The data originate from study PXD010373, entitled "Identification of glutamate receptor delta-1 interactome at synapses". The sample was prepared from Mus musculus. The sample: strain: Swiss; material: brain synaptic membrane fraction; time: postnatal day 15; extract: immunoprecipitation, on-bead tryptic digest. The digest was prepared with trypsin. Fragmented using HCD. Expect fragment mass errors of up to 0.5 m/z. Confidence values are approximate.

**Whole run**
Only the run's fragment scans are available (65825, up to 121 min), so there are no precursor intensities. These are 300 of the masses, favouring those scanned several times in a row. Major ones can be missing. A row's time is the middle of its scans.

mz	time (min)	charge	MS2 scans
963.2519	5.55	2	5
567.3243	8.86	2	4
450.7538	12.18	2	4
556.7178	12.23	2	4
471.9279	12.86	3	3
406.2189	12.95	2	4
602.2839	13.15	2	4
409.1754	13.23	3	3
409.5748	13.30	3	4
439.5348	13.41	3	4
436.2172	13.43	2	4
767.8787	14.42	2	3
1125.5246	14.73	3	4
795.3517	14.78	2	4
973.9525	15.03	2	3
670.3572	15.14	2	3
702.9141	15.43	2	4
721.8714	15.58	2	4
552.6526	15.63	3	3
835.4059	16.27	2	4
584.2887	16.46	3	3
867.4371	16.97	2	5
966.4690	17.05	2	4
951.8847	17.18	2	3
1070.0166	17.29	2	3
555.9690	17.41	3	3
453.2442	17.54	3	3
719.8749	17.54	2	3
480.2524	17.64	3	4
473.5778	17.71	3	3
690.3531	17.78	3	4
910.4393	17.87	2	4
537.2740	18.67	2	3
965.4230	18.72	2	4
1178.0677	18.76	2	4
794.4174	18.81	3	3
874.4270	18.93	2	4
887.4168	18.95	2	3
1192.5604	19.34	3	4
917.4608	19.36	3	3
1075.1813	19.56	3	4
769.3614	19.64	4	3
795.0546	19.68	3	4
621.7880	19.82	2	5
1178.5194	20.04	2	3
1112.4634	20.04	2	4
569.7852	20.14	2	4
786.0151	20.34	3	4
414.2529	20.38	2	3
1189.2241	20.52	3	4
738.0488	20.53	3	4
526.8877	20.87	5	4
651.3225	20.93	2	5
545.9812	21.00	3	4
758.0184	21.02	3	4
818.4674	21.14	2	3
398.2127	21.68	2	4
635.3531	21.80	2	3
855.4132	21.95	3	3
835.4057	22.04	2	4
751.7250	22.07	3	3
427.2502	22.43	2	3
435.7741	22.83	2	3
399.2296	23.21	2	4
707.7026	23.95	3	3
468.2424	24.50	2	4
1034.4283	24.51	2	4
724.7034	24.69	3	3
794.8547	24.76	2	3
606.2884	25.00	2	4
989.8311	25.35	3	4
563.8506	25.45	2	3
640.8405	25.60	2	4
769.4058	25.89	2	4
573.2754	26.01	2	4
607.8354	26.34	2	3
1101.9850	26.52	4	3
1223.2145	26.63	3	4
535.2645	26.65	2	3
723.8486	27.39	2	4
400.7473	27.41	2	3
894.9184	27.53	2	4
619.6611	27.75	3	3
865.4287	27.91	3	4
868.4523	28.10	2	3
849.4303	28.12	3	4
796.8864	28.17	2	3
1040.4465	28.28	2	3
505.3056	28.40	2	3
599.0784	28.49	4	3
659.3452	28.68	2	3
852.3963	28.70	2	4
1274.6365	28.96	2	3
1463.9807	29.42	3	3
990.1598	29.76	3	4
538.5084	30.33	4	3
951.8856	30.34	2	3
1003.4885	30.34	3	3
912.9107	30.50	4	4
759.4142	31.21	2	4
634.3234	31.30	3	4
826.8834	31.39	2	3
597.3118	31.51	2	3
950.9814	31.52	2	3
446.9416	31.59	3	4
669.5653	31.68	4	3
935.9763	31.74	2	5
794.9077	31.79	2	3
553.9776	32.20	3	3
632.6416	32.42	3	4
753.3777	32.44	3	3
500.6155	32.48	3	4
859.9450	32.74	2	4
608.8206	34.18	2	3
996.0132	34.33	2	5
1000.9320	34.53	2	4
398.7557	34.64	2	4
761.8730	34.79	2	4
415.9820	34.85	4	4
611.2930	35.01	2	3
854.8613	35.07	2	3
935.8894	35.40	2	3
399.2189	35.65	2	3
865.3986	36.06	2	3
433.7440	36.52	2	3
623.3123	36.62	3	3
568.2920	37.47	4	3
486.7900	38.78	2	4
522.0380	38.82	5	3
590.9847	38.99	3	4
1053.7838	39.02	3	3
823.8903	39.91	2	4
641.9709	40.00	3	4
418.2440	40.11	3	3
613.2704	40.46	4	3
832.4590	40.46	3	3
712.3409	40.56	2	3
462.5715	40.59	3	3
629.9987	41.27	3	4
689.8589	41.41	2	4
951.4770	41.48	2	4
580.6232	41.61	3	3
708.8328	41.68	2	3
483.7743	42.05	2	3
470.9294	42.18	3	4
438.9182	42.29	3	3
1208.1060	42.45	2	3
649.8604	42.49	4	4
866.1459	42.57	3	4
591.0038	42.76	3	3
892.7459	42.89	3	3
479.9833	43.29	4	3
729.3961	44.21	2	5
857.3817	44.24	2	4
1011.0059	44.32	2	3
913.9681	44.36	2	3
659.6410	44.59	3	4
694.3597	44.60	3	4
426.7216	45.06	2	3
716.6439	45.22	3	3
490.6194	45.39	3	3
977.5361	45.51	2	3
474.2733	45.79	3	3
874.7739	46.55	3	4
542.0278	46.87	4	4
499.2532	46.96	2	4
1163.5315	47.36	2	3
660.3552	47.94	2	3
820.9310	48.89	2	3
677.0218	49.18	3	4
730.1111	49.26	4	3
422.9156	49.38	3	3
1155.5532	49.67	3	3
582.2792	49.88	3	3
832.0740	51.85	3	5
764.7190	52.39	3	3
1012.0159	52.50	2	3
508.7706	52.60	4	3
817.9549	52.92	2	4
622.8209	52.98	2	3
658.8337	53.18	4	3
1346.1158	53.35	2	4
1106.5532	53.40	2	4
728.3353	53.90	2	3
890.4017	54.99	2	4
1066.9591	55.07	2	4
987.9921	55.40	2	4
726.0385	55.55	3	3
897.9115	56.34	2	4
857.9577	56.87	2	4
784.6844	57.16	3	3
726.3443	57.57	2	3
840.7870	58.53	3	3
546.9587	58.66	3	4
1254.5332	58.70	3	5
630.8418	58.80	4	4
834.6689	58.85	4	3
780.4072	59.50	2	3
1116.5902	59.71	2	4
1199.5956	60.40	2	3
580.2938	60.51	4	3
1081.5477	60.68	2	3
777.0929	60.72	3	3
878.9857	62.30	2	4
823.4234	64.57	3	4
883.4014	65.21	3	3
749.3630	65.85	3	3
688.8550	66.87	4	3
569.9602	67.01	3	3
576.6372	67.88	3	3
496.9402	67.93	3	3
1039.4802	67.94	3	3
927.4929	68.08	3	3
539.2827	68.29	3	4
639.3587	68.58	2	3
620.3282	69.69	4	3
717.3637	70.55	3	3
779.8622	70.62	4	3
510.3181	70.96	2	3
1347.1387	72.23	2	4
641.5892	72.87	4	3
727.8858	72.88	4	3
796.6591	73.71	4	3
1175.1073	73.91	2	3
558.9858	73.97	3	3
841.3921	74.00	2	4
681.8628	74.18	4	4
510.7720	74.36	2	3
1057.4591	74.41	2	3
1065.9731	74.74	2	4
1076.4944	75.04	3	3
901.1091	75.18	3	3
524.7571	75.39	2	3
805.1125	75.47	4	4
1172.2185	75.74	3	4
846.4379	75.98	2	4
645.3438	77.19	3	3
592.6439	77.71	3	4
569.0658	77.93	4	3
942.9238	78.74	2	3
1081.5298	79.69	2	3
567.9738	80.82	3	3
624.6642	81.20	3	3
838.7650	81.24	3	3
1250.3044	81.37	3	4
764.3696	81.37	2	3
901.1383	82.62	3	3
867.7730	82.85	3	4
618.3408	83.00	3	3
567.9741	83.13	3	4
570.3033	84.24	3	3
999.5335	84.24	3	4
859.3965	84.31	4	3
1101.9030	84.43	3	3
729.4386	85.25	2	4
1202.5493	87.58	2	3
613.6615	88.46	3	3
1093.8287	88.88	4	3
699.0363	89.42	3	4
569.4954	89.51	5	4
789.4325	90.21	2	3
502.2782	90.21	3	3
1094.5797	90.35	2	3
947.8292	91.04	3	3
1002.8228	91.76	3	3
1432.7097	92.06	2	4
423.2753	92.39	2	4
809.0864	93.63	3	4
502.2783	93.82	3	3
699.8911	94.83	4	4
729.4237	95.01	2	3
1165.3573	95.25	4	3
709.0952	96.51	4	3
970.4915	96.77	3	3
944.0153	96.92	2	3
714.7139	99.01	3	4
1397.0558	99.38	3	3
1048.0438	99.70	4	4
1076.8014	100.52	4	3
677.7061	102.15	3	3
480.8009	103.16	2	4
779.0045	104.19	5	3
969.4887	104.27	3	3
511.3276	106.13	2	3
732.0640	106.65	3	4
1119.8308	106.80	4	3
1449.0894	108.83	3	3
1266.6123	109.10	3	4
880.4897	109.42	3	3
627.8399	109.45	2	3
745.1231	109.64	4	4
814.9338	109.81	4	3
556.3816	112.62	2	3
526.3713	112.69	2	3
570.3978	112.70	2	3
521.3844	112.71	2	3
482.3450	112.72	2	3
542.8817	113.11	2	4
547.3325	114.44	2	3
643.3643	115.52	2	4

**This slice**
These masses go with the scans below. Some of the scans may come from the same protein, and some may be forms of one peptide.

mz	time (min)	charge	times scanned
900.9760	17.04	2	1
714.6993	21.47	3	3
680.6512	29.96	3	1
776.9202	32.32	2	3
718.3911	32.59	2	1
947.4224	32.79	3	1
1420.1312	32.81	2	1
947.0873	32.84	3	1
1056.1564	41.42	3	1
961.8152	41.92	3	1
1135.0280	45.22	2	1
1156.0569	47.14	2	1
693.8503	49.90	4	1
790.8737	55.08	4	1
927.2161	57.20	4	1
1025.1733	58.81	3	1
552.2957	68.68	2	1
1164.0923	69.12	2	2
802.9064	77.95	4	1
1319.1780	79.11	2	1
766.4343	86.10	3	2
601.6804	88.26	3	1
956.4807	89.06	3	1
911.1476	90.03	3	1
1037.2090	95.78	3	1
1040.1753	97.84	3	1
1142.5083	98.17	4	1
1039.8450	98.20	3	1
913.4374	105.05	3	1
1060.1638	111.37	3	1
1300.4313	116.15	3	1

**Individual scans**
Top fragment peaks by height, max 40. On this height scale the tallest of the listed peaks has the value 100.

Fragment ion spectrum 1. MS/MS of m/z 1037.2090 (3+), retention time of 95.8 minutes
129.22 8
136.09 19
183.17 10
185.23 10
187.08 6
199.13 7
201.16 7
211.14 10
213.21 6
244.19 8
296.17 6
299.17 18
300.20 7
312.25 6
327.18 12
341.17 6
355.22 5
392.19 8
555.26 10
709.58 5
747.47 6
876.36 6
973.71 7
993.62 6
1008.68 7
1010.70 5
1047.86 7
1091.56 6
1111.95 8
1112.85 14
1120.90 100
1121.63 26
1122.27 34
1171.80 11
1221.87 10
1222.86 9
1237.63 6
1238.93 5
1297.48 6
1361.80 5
Top candidate: YYLDITTPPTPLQLQQFASLATNEKEK
Posterior probability: 0.60
Labelled peaks: 129.22 (y1-18); 136.09 (imm(Y)); 299.17 (a2); 327.18 (b2); 555.26 (b4); 1010.70 (b17^2+); 1111.95 (y20-18^2+ or y20-17^2+); 1120.90 (y20^2+); 1221.87 (y22^2+); 1237.63 (y11)

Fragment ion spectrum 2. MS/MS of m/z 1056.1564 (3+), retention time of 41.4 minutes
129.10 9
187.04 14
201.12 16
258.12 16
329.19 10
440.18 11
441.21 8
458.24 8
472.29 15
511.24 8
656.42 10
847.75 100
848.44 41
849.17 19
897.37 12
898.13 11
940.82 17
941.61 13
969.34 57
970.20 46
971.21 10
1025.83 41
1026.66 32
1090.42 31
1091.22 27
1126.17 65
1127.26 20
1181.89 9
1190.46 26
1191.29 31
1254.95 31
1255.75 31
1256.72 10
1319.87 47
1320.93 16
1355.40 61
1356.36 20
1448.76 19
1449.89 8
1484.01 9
Top candidate: EAAGEAEEEAELGSVPGGERPAGEGQ[Deamidated]GEPSLR
Posterior probability: 0.70
Labelled peaks: 201.12 (b2); 329.19 (b4); 440.18 (b5-18); 458.24 (b5); 472.29 (y4); 511.24 (b6-18); 847.75 (y17^2+); 897.37 (y18^2+); 940.82 (y19^2+ or y28-18^3+); 969.34 (y20^2+ or b10-18); 1025.83 (y21^2+); 1090.42 (y22^2+); 1126.17 (y23^2+); 1190.46 (b25^2+ or y24^2+); 1254.95 (b26^2+ or y25^2+); 1319.87 (y26^2+); 1355.40 (y27^2+); 1484.01 (y30^2+ or y14)

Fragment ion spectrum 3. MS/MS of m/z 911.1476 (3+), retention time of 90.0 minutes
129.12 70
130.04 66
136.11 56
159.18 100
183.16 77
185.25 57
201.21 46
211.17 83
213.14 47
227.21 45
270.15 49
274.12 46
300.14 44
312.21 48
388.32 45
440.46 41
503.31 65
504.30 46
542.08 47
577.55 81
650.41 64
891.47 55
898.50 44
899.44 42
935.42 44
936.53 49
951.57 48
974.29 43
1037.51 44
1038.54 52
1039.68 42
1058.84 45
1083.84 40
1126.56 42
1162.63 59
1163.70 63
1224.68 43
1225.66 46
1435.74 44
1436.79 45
Top candidate: WSPVRPLVFAAASGEGDVQLFDLQK at M+1
Posterior probability: 0.90
Labelled peaks: 129.12 (y1-18); 159.18 (imm(W)); 274.12 (b2); 388.32 (y3); 503.31 (y4); 542.08 (b9^2+); 577.55 (b10^2+); 650.41 (y5); 891.47 (y7); 898.50 (y17^2+); 935.42 (b8); 1162.63 (y10); 1224.68 (b11); 1435.74 (y13); 1436.79 (y13 isotope)

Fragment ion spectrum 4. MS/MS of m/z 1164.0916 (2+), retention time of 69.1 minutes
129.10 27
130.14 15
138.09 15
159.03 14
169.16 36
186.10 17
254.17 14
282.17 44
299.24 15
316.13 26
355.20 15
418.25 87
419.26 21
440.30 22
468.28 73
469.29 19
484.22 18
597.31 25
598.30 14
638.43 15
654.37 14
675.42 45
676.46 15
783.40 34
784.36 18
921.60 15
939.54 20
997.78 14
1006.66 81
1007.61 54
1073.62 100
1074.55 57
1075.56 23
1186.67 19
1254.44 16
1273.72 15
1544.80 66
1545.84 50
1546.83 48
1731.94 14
Top candidate: WEPALGEPSSSIPTTVGSLPSSK
Posterior probability: 0.90
Labelled peaks: 129.10 (y1-18); 316.13 (b2); 418.25 (y4); 419.26 (y4 isotope); 484.22 (b4); 597.31 (b5); 654.37 (b6); 675.42 (y7); 676.46 (y7 isotope); 783.40 (b7); 784.36 (b7 isotope); 939.54 (a9); 997.78 (y21-18^2+); 1006.66 (y21^2+); 1073.62 (y11); 1074.55 (y11 isotope); 1186.67 (y12); 1273.72 (y13); 1544.80 (y16); 1545.84 (y16 isotope)

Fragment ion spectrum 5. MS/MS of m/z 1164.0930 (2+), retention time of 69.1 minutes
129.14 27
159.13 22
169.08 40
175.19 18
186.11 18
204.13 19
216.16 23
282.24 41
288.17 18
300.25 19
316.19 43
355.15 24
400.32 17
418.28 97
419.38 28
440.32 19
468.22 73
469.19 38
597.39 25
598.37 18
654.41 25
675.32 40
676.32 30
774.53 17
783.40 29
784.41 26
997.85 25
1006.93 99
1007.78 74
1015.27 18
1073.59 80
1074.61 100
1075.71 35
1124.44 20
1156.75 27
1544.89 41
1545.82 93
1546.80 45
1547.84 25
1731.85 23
Same precursor as scan 4 and at about the same time. Recurring here: that scan's b5, b6, b7, y4, y7, y11, y16 and y21^2+.
Top candidate: WEPALGEPSSSIPTTVGSLPSSK
Posterior probability: 0.90
Labelled peaks: 129.14 (y1-18); 216.16 (y2-18); 288.17 (a2); 316.19 (b2); 400.32 (y4-18); 418.28 (y4); 419.38 (y4 isotope); 597.39 (b5); 654.41 (b6); 675.32 (y7); 774.53 (y8); 783.40 (b7); 997.85 (y21-18^2+); 1006.93 (y21^2+); 1073.59 (y11); 1544.89 (y16)

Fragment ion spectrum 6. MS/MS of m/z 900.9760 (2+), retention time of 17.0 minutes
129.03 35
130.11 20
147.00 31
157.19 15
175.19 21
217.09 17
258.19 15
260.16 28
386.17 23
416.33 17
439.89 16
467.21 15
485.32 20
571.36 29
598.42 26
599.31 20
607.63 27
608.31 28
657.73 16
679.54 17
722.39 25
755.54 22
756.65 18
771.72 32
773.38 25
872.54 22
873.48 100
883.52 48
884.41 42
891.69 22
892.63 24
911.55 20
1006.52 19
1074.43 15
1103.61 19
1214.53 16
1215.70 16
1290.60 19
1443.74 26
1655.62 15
Top candidate: RQAQSPSGVSSEVEVLK
Posterior probability: 0.90
Labelled peaks: 129.03 (a1); 147.00 (y1); 260.16 (y2); 467.21 (b4-17); 571.36 (b5); 657.73 (b13^2+); 755.54 (b7); 771.72 (b15^2+); 872.54 (y8-18); 873.48 (y8-17); 883.52 (a9); 911.55 (b9); 1214.53 (b12)

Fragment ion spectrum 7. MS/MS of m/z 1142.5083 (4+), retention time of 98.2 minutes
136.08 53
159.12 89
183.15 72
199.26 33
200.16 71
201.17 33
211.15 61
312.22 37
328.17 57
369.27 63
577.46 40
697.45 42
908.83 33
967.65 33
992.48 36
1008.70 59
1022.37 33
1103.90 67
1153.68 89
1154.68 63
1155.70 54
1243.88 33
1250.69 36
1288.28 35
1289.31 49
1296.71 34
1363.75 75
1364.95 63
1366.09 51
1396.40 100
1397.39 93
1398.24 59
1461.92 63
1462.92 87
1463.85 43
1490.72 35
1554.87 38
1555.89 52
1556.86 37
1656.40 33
Top candidate: AQQYYFDAAEAEAWMSEQELYMMSEEKAKDEQSAVSMLK at M+1
Posterior probability: 0.80
Other possibilities: AQQYYFDAAEAEAWMSEQELYMMSEEKAKDEQ[Deamidated]SAVSMLK (0.05)
Labelled peaks (best match): 136.08 (imm(Y)); 159.12 (imm(W)); 200.16 (b2); 328.17 (b3); 577.46 (y5); 992.48 (y9); 1103.90 (y28^3+); 1288.28 (y22^2+); 1363.75 (b35^3+); 1396.40 (y24^2+); 1461.92 (y25^2+); 1554.87 (y26^2+)

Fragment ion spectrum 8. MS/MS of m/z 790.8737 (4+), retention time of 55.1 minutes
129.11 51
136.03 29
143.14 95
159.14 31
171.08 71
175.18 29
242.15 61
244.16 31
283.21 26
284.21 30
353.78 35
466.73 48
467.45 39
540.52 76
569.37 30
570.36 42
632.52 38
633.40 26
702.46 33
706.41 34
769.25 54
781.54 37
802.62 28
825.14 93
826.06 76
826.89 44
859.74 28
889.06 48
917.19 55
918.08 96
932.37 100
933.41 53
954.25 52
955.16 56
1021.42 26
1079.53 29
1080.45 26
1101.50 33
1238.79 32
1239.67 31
Top candidate: AVLQSWTDNERLVPNDGADFPEHSSYGR
Posterior probability: 0.90
Labelled peaks: 136.03 (imm(Y)); 143.14 (a2); 159.14 (imm(W)); 171.08 (b2); 175.18 (y1); 284.21 (b3); 353.78 (y6^2+); 466.73 (y8^2+); 540.52 (y9^2+); 569.37 (y5); 706.41 (y6); 825.14 (y15^2+); 917.19 (y24^3+); 932.37 (y8); 933.41 (y8 isotope); 1079.53 (y9); 1238.79 (y22^2+)

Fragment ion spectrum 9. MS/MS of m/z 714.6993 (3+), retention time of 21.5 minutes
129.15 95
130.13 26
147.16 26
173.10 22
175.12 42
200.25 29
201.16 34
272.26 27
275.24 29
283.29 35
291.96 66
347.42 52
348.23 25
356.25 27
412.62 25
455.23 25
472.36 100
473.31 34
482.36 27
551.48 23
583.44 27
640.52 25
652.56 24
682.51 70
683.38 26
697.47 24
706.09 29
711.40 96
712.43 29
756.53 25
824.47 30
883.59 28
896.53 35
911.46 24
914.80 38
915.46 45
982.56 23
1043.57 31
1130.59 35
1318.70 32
Top candidate: RNPNTQLSTSFDETYIKK
Posterior probability: 0.99
Labelled peaks: 129.15 (a1 or y1-18); 147.16 (y1); 275.24 (y2); 356.25 (b6^2+); 412.62 (b7^2+); 482.36 (b4); 551.48 (y4); 583.44 (b5); 652.56 (y5); 711.40 (b6); 712.43 (b6 isotope); 824.47 (b7); 883.59 (a8); 896.53 (y7); 911.46 (b8); 1043.57 (y8); 1130.59 (y9); 1318.70 (y11)

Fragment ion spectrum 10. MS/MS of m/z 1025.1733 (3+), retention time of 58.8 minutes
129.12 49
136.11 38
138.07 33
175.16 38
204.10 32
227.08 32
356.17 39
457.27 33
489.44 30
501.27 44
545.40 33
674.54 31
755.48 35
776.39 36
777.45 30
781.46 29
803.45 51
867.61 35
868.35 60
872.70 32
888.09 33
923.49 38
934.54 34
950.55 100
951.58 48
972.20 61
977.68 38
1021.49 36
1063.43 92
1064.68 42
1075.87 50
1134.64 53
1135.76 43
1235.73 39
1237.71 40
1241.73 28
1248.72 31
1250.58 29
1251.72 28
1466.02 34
Top candidate: AAPEETRPAPGPGSGAYNNTALFEESGLIR at M+1
Posterior probability: 0.90
Labelled peaks: 136.11 (imm(Y)); 175.16 (y1); 545.40 (y5); 674.54 (y6); 755.48 (b7); 803.45 (y7); 923.49 (b9); 950.55 (y8); 951.58 (y8 isotope); 977.68 (y28^3+); 1075.87 (y21^2+); 1134.64 (y10); 1235.73 (y11); 1237.71 (y24^2+); 1466.02 (y28^2+)

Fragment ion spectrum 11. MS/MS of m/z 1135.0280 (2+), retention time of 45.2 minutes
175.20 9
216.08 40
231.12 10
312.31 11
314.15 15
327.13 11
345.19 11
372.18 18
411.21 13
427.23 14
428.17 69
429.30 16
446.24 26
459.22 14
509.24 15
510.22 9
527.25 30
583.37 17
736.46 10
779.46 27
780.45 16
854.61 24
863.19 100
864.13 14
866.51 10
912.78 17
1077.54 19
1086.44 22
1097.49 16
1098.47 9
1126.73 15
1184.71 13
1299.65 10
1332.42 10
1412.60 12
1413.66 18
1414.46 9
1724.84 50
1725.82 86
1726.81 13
Top candidate: NTETVPSQNNSGSSSPVFNFR
Posterior probability: 0.99
Labelled peaks: 175.20 (y1); 216.08 (b2); 327.13 (b3-18); 345.19 (b3); 428.17 (b4-18); 429.30 (b4-18 isotope); 446.24 (b4); 527.25 (b5-18); 583.37 (y4); 779.46 (y6); 780.45 (y6 isotope); 863.19 (y16^2+); 866.51 (y7); 912.78 (y17^2+); 1097.49 (y10); 1098.47 (y10 isotope); 1184.71 (y11); 1299.65 (b13-17); 1412.60 (y13); 1724.84 (y16)

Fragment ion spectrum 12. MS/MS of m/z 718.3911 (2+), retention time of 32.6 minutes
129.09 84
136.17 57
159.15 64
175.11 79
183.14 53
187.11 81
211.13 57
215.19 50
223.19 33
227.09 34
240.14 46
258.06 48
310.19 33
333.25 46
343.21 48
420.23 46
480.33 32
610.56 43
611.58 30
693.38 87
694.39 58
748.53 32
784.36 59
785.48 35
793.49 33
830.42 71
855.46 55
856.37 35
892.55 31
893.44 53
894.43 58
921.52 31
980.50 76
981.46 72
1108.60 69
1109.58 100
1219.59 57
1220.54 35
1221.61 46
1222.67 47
Top candidate: ITLGASTVSSVSSAR
Posterior probability: 0.99
Labelled peaks: 175.11 (y1); 187.11 (a2); 215.19 (b2); 310.19 (b3-18); 333.25 (y3); 420.23 (y4); 693.38 (y7); 830.42 (b9); 893.44 (y9); 980.50 (y10); 1108.60 (y12); 1221.61 (y13)

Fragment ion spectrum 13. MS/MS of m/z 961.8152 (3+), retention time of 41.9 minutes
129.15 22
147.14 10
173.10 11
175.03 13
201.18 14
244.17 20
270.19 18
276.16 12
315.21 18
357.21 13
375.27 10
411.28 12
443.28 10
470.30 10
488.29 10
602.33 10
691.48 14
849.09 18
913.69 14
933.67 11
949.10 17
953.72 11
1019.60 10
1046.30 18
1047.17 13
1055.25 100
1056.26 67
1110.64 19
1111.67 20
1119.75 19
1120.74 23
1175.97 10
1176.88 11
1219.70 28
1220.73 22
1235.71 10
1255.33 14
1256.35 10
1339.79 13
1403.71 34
Top candidate: SSLSASLEPDSLGLGSANSSQDSLHKAPK
Posterior probability: 0.99
Labelled peaks: 129.15 (y1-18); 147.14 (y1); 175.03 (b2); 244.17 (y2); 270.19 (b3-18); 315.21 (y3); 357.21 (b4-18); 375.27 (b4); 443.28 (y4); 849.09 (y17^2+); 949.10 (y19^2+); 1055.25 (y21^2+); 1110.64 (y10); 1119.75 (y22^2+); 1175.97 (y23^2+); 1219.70 (y24^2+); 1255.33 (y25^2+)

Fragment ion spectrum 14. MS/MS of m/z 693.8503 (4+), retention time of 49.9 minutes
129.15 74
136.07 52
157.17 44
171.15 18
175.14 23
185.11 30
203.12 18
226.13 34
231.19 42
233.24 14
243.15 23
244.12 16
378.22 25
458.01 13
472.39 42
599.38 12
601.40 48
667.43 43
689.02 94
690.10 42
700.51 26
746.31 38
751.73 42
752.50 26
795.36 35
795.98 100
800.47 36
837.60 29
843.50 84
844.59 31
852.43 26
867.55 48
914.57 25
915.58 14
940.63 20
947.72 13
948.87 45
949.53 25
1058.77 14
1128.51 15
Top candidate: ESTSIHDMNDKLENELANKEAILR at M+2
Posterior probability: 0.90
Labelled peaks: 157.17 (y1-18); 175.14 (y1); 203.12 (b4^2+); 458.01 (y8^2+ or b12^3+); 472.39 (y4); 601.40 (y5); 689.02 (parent-18^4+); 700.51 (y12^2+); 751.73 (y19^3+); 843.50 (y7); 844.59 (y7 isotope); 852.43 (y22^3+); 914.57 (y8); 915.58 (y8 isotope); 1058.77 (y18^2+)

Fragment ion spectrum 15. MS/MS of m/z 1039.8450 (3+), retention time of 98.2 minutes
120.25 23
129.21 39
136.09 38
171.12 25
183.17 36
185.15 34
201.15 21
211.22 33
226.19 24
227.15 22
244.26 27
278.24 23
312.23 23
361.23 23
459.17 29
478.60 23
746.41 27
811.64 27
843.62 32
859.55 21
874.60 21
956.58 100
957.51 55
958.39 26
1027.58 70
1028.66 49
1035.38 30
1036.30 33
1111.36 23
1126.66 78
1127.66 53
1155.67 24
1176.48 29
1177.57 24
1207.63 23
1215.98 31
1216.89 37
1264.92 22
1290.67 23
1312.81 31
Top candidate: KEWNGMMGELLSGQADMIVAPLTINNER
Posterior probability: 0.90
Labelled peaks: 746.41 (y6); 859.55 (y7); 874.60 (b16^2+); 956.58 (y8); 957.51 (y8 isotope); 1027.58 (y9); 1028.66 (y9 isotope); 1126.66 (y10); 1127.66 (y10 isotope); 1176.48 (b10); 1177.57 (b10 isotope)

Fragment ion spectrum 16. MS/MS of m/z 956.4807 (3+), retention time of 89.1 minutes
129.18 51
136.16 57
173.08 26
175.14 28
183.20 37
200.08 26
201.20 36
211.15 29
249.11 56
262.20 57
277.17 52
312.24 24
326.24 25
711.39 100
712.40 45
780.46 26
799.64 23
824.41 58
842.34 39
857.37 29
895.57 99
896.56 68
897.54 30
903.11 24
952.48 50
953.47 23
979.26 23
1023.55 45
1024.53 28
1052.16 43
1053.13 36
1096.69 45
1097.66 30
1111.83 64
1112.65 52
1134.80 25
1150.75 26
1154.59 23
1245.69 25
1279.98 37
Top candidate: YIISQLGLNKDPLEEMAQLGNYDSR
Posterior probability: 0.90
Labelled peaks: 136.16 (imm(Y)); 175.14 (y1); 249.11 (a2); 262.20 (y2); 277.17 (b2); 711.39 (y6); 712.40 (y6 isotope); 824.41 (y7); 857.37 (b15^2+); 952.48 (y8); 953.47 (y8 isotope); 1023.55 (y9); 1024.53 (y9 isotope); 1154.59 (y10); 1245.69 (b11)

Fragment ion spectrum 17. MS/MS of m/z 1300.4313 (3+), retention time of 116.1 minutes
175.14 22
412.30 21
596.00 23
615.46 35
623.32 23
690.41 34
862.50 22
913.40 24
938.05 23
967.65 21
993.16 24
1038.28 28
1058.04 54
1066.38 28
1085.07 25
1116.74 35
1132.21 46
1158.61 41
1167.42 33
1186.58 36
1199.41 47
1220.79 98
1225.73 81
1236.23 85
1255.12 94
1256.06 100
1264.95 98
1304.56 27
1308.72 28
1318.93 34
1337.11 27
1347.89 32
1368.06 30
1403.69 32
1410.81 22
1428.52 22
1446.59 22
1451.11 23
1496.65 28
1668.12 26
Top candidate: not identified

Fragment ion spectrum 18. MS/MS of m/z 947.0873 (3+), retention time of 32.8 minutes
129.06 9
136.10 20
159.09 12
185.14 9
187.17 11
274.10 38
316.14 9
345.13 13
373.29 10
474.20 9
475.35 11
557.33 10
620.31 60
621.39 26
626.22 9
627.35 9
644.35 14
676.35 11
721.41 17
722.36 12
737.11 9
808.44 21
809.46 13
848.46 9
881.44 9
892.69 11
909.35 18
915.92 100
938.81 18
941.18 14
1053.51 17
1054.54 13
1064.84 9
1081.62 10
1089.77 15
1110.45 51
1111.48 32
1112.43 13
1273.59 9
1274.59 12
Top candidate: SADVTTSPYVDTQNSYGGSTSTPSSSSR
Posterior probability: 0.90
Labelled peaks: 136.10 (imm(Y)); 159.09 (b2); 187.17 (b4^2+); 274.10 (b3); 373.29 (b4); 474.20 (b5); 557.33 (b6-18); 620.31 (y6); 621.39 (y6 isotope); 644.35 (b7-18); 721.41 (y7); 808.44 (y8); 809.46 (y8 isotope); 909.35 (y9); 941.18 (parent-18^3+); 1053.51 (y11); 1054.54 (y11 isotope); 1089.77 (y21^2+); 1110.45 (y12 or b22^2+); 1273.59 (y13); 1274.59 (y25-18^2+)

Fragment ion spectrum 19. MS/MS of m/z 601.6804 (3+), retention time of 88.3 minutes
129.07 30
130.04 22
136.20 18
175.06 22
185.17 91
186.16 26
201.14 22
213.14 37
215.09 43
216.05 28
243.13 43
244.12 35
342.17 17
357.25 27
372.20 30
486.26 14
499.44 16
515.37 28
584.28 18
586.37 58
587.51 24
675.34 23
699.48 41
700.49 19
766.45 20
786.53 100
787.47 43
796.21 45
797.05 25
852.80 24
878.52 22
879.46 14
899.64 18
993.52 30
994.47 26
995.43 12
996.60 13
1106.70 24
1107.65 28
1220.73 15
Top candidate: VLELEILDLYGRLEK
Posterior probability: 0.99
Labelled peaks: 129.07 (y1-18); 136.20 (imm(Y)); 185.17 (a2); 213.14 (b2); 342.17 (b3); 372.20 (y3-17); 584.28 (b5); 675.34 (y11^2+); 796.21 (y13^2+); 852.80 (y14^2+); 878.52 (y7); 879.46 (y7 isotope); 993.52 (y8); 1106.70 (y9)

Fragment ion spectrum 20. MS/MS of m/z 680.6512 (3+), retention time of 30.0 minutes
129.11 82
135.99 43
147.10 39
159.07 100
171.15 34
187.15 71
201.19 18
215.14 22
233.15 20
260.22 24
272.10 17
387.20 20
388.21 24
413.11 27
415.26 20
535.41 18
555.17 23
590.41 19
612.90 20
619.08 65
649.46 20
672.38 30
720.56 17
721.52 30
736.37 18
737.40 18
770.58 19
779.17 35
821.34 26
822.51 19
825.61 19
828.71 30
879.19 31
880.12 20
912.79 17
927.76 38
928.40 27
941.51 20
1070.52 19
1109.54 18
Top candidate: SVPTVDSGNEDDDSSFKIK
Posterior probability: 0.99
Labelled peaks: 129.11 (y1-18); 147.10 (y1); 159.07 (a2); 187.15 (b2); 260.22 (y2); 388.21 (y3); 535.41 (y4); 619.08 (y17^3+); 649.46 (y11^2+); 721.52 (y13^2+); 779.17 (y14^2+); 828.71 (y15^2+); 879.19 (y16^2+); 927.76 (y17^2+)

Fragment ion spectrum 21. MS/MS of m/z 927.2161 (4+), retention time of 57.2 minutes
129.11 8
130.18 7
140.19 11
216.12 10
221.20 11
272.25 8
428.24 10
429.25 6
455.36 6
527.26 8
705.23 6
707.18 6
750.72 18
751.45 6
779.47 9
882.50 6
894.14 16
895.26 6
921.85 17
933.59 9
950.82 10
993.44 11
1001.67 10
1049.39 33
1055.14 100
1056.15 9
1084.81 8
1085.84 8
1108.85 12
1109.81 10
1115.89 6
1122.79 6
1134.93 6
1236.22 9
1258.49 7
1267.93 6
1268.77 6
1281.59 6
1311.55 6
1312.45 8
Top candidate: NTETVPSQNNSGSSSPVFNFRHPLLSPGGPQSPLR
Posterior probability: 0.60
Labelled peaks: 216.12 (b2); 428.24 (b4-18); 527.26 (b5-18); 950.82 (y27^3+); 993.44 (y28^3+); 1001.67 (y18-18^2+); 1085.84 (b10); 1108.85 (y11 or y20^2+); 1267.93 (y24^2+); 1311.55 (y25^2+)

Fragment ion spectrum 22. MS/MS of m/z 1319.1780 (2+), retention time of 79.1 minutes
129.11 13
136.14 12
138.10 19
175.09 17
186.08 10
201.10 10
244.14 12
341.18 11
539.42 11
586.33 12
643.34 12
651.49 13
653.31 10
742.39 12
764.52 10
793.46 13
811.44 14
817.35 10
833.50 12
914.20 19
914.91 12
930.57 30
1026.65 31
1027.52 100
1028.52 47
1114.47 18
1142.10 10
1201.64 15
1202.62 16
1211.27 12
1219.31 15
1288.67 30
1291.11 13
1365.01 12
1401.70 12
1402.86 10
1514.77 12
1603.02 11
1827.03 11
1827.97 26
Top candidate: DQTGALGPAPGASILSSSPPPPSTLYR
Posterior probability: 0.99
Labelled peaks: 136.14 (imm(Y)); 175.09 (y1); 244.14 (b2); 586.33 (b6); 643.34 (b7); 793.46 (b9-18); 811.44 (b9); 833.50 (y7); 914.20 (y18^2+); 930.57 (y8); 1026.65 (y21^2+); 1027.52 (y9); 1028.52 (y9 isotope); 1114.47 (y10); 1201.64 (y11); 1288.67 (y12); 1401.70 (y13); 1402.86 (y13 isotope); 1514.77 (y14); 1827.03 (y18)

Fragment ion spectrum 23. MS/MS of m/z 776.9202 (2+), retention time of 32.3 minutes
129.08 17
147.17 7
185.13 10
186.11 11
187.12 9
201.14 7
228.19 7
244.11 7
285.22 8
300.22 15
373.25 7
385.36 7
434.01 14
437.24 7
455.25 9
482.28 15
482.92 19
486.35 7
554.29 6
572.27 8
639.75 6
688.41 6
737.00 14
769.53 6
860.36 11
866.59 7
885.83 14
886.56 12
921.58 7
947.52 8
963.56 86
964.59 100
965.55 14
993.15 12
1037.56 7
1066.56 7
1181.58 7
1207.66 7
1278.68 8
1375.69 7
Top candidate: SASTSGVPPPSVTPLR
Posterior probability: 0.90
Labelled peaks: 228.19 (b3-18); 385.36 (y3); 434.01 (b5 or y8^2+); 482.28 (y9^2+); 486.35 (y4); 572.27 (b7-18); 769.53 (y7); 866.59 (y8); 963.56 (y9)

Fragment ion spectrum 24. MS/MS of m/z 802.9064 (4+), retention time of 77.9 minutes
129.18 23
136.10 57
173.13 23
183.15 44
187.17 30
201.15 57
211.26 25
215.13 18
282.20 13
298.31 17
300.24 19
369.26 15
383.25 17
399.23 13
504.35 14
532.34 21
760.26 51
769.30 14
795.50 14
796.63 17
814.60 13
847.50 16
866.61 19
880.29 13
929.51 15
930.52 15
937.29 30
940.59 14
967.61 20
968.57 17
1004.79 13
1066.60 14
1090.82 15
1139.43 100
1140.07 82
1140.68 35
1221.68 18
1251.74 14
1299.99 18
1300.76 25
Top candidate: EAVTPLSAYPGDESVASHFALVTAYEDIKK
Posterior probability: 0.90
Labelled peaks: 129.18 (y1-18); 136.10 (imm(Y)); 173.13 (a2); 183.15 (b2-18); 201.15 (b2); 282.20 (b3-18); 300.24 (b3); 383.25 (b4-18); 769.30 (b8); 795.50 (y6); 866.61 (y7); 967.61 (y8); 1004.79 (y18^2+); 1066.60 (y9); 1090.82 (y20^2+); 1139.43 (y21^2+); 1299.99 (y24^2+)

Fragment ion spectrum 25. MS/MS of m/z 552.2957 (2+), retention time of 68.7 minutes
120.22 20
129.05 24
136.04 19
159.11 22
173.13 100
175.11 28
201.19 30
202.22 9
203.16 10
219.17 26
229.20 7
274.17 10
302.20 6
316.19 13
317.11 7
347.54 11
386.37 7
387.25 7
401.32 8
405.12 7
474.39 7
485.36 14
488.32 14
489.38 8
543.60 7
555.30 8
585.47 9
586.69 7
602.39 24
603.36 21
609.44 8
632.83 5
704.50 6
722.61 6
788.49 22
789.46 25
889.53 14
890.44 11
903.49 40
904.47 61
Top candidate: SLDWNSLLR
Posterior probability: 0.99
Labelled peaks: 159.11 (imm(W)); 173.13 (a2); 175.11 (y1); 201.19 (b2); 316.19 (b3); 401.32 (y3); 488.32 (y4); 602.39 (y5); 788.49 (y6); 903.49 (y7)

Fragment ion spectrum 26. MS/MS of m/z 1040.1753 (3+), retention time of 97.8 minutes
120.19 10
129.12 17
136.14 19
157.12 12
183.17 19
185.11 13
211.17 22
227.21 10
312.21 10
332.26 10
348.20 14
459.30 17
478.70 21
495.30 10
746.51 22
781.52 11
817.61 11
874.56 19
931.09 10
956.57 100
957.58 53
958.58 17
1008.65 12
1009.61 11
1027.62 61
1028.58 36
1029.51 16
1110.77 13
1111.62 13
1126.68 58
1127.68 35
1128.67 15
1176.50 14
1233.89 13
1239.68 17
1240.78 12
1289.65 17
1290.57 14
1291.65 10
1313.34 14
Top candidate: KEWNGMMGELLSGQADMIVAPLTINNER at M+1
Posterior probability: 0.50
Other possibilities: KEWNGMMGELLSGQ[Deamidated]ADMIVAPLTINNER (0.15); KEWN[Deamidated]GMMGELLSGQADMIVAPLTINNER (0.05)
Labelled peaks (best match): 157.12 (y1-18); 746.51 (y6); 781.52 (b14^2+); 874.56 (b16^2+); 931.09 (b17-18^2+); 956.57 (y8); 957.58 (y8 isotope); 1027.62 (y9); 1028.58 (y9 isotope); 1126.68 (y10); 1127.68 (y10 isotope); 1176.50 (b10); 1239.68 (y11); 1240.78 (y11 isotope); 1289.65 (b11); 1290.57 (b11 isotope)

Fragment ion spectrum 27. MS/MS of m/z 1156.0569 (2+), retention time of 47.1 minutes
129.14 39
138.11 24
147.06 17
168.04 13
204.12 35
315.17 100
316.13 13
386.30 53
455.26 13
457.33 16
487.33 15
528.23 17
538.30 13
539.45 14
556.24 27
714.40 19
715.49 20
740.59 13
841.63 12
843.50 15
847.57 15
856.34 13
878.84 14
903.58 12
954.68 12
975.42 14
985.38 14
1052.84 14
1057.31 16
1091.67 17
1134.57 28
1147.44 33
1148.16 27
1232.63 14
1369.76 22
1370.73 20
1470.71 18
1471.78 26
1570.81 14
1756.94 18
Top candidate: TPSGNVWVTHEEMENLTAPAK
Posterior probability: 0.99
Labelled peaks: 129.14 (y1-18); 147.06 (y1); 315.17 (y3); 386.30 (y4); 457.33 (b5); 487.33 (y5); 528.23 (a6); 538.30 (b6-18); 539.45 (b6-17); 556.24 (b6); 714.40 (y7 or a7); 841.63 (b8); 843.50 (y8); 856.34 (b15^2+); 878.84 (y15^2+); 985.38 (y17^2+); 1057.31 (y19^2+); 1147.44 (parent-18^2+); 1232.63 (y11); 1369.76 (y12); 1370.73 (y12 isotope); 1470.71 (y13)

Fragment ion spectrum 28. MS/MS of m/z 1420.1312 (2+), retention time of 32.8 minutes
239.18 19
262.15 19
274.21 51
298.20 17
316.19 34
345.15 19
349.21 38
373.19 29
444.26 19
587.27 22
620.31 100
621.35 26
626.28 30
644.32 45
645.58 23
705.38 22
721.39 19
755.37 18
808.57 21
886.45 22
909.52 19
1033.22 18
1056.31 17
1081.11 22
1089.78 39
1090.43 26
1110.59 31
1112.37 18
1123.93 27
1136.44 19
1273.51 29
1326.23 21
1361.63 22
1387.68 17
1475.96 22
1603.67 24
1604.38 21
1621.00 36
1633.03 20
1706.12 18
The same neutral mass as scan 18, in a different charge state and at about the same time. Shared peaks include that scan's b3, b4, y6, y7, y8, y9, y13 and y21^2+.
Top candidate: SADVTTSPYVDTQNSYGGSTSTPSSSSR
Posterior probability: 0.90
Labelled peaks: 262.15 (y2); 274.21 (b3); 345.15 (a4); 349.21 (y3); 373.19 (b4); 620.31 (y6); 621.35 (y6 isotope); 644.32 (b7-18); 721.39 (y7); 808.57 (y8); 909.52 (y9); 1089.78 (y21^2+); 1110.59 (y12); 1136.44 (b11); 1273.51 (y13)

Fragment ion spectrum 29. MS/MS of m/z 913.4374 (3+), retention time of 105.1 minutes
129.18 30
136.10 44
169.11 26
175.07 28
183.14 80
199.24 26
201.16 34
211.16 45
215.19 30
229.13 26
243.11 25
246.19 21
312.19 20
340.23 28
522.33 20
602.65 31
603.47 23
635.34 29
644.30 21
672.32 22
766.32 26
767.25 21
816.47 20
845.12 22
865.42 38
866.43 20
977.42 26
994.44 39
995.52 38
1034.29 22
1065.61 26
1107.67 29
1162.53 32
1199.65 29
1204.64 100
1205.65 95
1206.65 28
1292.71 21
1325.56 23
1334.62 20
Top candidate: LEETLDFSEVELEPIEVEDFEAR
Posterior probability: 0.90
Labelled peaks: 175.07 (y1); 215.19 (a2); 229.13 (y2-17); 243.11 (b2); 246.19 (y2); 522.33 (y4); 766.32 (y6); 816.47 (b14^2+); 865.42 (y7); 866.43 (y7 isotope); 977.42 (y8-17); 994.44 (y8); 1107.67 (y9); 1204.64 (y10); 1205.65 (y10 isotope); 1292.71 (b11)

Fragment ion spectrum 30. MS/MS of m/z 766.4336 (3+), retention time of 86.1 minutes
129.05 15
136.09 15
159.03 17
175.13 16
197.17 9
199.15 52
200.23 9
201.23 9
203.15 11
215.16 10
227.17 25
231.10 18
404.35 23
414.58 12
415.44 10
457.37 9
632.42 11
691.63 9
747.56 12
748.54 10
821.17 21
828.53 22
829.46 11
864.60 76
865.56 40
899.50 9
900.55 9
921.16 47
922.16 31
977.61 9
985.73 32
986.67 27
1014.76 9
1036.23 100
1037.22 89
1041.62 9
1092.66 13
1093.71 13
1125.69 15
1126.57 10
Top candidate: LLTELSFLRVPEAPVIDTQR
Posterior probability: 0.99
Labelled peaks: 175.13 (y1); 199.15 (a2); 227.17 (b2); 404.35 (y3); 457.37 (b4); 632.42 (y5); 747.56 (y13^2+); 821.17 (y14^2+); 828.53 (y7); 829.46 (y7 isotope); 864.60 (y15^2+); 899.50 (y8); 921.16 (y16^2+); 985.73 (y17^2+); 1036.23 (y18^2+); 1092.66 (y19^2+); 1125.69 (y10); 1126.57 (y10 isotope)

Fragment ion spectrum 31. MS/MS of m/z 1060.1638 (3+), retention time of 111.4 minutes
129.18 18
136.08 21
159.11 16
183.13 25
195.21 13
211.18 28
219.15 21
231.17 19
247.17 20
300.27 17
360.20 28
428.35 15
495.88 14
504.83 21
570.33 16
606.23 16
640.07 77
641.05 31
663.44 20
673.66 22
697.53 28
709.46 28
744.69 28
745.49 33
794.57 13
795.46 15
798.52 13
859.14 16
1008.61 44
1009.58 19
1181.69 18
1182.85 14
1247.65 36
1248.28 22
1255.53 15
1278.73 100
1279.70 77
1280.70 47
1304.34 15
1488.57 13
Top candidate: YDPDSGHDSGAEDAAVEALPPFAFLTIGMGK
Posterior probability: 0.90
Labelled peaks: 129.18 (y1-18); 136.08 (imm(Y)); 360.20 (y7^2+); 606.23 (y6); 640.07 (y12^2+); 673.66 (b13^2+); 709.46 (b14^2+); 744.69 (b15^2+); 794.57 (b16^2+); 859.14 (b17^2+); 1181.69 (y11); 1182.85 (y11 isotope); 1278.73 (y12); 1279.70 (y12 isotope); 1488.57 (b15)

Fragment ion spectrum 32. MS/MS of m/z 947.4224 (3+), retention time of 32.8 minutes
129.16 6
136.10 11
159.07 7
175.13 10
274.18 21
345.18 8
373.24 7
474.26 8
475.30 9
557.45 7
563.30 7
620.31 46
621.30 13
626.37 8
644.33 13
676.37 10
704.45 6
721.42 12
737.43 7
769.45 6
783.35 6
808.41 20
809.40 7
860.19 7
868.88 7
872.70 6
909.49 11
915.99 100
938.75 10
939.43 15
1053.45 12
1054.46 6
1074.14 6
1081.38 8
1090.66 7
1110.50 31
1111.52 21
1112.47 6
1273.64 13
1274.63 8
Top candidate: SADVTTSPYVDTQNSYGGSTSTPSSSSR at M+1
Posterior probability: 0.90
Labelled peaks: 136.10 (imm(Y)); 159.07 (b2); 175.13 (y1); 274.18 (b3); 345.18 (a4); 373.24 (b4); 474.26 (b5); 620.31 (y6); 621.30 (y6 isotope); 644.33 (b7-18); 704.45 (y7-17); 721.42 (y7); 808.41 (y8); 809.40 (y8 isotope); 909.49 (y9); 1053.45 (y11); 1054.46 (y11 isotope); 1110.50 (y12); 1111.52 (y12 isotope); 1273.64 (y13)

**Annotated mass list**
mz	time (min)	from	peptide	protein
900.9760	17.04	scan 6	RQAQSPSGVSSEVEVLK	Ppfia2
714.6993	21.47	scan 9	RNPNTQLSTSFDETYIKK	Nyap2
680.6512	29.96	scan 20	SVPTVDSGNEDDDSSFKIK	Eif5b
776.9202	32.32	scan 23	SASTSGVPPPSVTPLR	Nyap2
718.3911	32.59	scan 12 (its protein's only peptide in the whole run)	ITLGASTVSSVSSAR	Celsr3 (rests on one peptide)
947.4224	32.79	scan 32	SADVTTSPYVDTQNSYGGSTSTPSSSSR at M+1	Tsc1
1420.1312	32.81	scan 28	SADVTTSPYVDTQNSYGGSTSTPSSSSR	Tsc1
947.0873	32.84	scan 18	SADVTTSPYVDTQNSYGGSTSTPSSSSR	Tsc1
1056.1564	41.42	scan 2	EAAGEAEEEAELGSVPGGERPAGEGQ[Deamidated]GEPSLR (uncertain)	Camsap3, if the peptide is right
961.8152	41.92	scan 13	SSLSASLEPDSLGLGSANSSQDSLHKAPK	Ppfia2
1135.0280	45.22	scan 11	NTETVPSQNNSGSSSPVFNFR	Camsap3
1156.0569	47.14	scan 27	TPSGNVWVTHEEMENLTAPAK	Ppfia2
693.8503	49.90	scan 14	ESTSIHDMNDKLENELANKEAILR at M+2	Ppfia2
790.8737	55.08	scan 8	AVLQSWTDNERLVPNDGADFPEHSSYGR	Azi2
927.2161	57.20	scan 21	NTETVPSQNNSGSSSPVFNFRHPLLSPGGPQSPLR (uncertain)	Camsap3, if the peptide is right
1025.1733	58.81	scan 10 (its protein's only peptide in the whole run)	AAPEETRPAPGPGSGAYNNTALFEESGLIR at M+1	Celsr3 (rests on one peptide)
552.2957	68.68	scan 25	SLDWNSLLR	Mast4
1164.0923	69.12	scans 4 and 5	WEPALGEPSSSIPTTVGSLPSSK	Tsc1
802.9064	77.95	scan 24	EAVTPLSAYPGDESVASHFALVTAYEDIKK	Azi2
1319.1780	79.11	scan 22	DQTGALGPAPGASILSSSPPPPSTLYR	Nyap2
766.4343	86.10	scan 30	LLTELSFLRVPEAPVIDTQR	Trim46
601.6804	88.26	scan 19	VLELEILDLYGRLEK	Tsc1
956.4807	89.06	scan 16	YIISQLGLNKDPLEEMAQLGNYDSR	Mast4
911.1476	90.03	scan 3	WSPVRPLVFAAASGEGDVQLFDLQK at M+1	Dync2i2
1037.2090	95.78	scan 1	YYLDITTPPTPLQLQQFASLATNEKEK (uncertain)	Nos1, if the peptide is right
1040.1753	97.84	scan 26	KEWNGMMGELLSGQADMIVAPLTINNER at M+1 (only a guess)	Grin1, if the peptide is right
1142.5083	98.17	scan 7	AQQYYFDAAEAEAWMSEQELYMMSEEKAKDEQSAVSMLK at M+1 (uncertain)	Sptbn1
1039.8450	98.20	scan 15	KEWNGMMGELLSGQADMIVAPLTINNER	Grin1
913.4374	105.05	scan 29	LEETLDFSEVELEPIEVEDFEAR	Amfr
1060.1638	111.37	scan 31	YDPDSGHDSGAEDAAVEALPPFAFLTIGMGK	Trim46
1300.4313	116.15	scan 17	no label	-

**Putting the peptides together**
- Scans 4, 5, 18, 19, 28 and 32: 3 peptides of Hamartin (Tsc1, Q9EP53). These scans cover residues 289-316, 954-968 and 1057-1079 of its 1161 residues.
- Scans 6, 13, 14 and 27: 4 peptides of Liprin-alpha-2 (Ppfia2, Q8BSS9). These scans cover residues 159-175, 353-376, 798-826 and 975-995 of its 1257 residues.
- Scans 8 and 24: 2 peptides of 5-azacytidine-induced protein 2 (Azi2, Q9QYP6). These scans cover residues 21-50 and 327-354 of its 405 residues.
- Scans 9, 22 and 23: 3 peptides of Neuronal tyrosine-phosphorylated phosphoinositide-3-kinase adapter 2 (Nyap2, Q8BM65). These scans cover residues 229-246, 425-451 and 649-664 of its 682 residues.
- Scans 10 and 12: 2 peptides of Cadherin EGF LAG seven-pass G-type receptor 3 (Celsr3, Q91ZI0). These scans cover residues 2782-2826 of its 3301 residues.
- Scans 16 and 25: 2 peptides of Microtubule-associated serine/threonine-protein kinase 4 (Mast4, Q811L6). These scans cover residues 515-539 and 843-851 of its 2618 residues.
- Scans 30 and 31: 2 peptides of Tripartite motif-containing protein 46 (Trim46, Q7TNM2). These scans cover residues 420-439 and 630-660 of its 759 residues.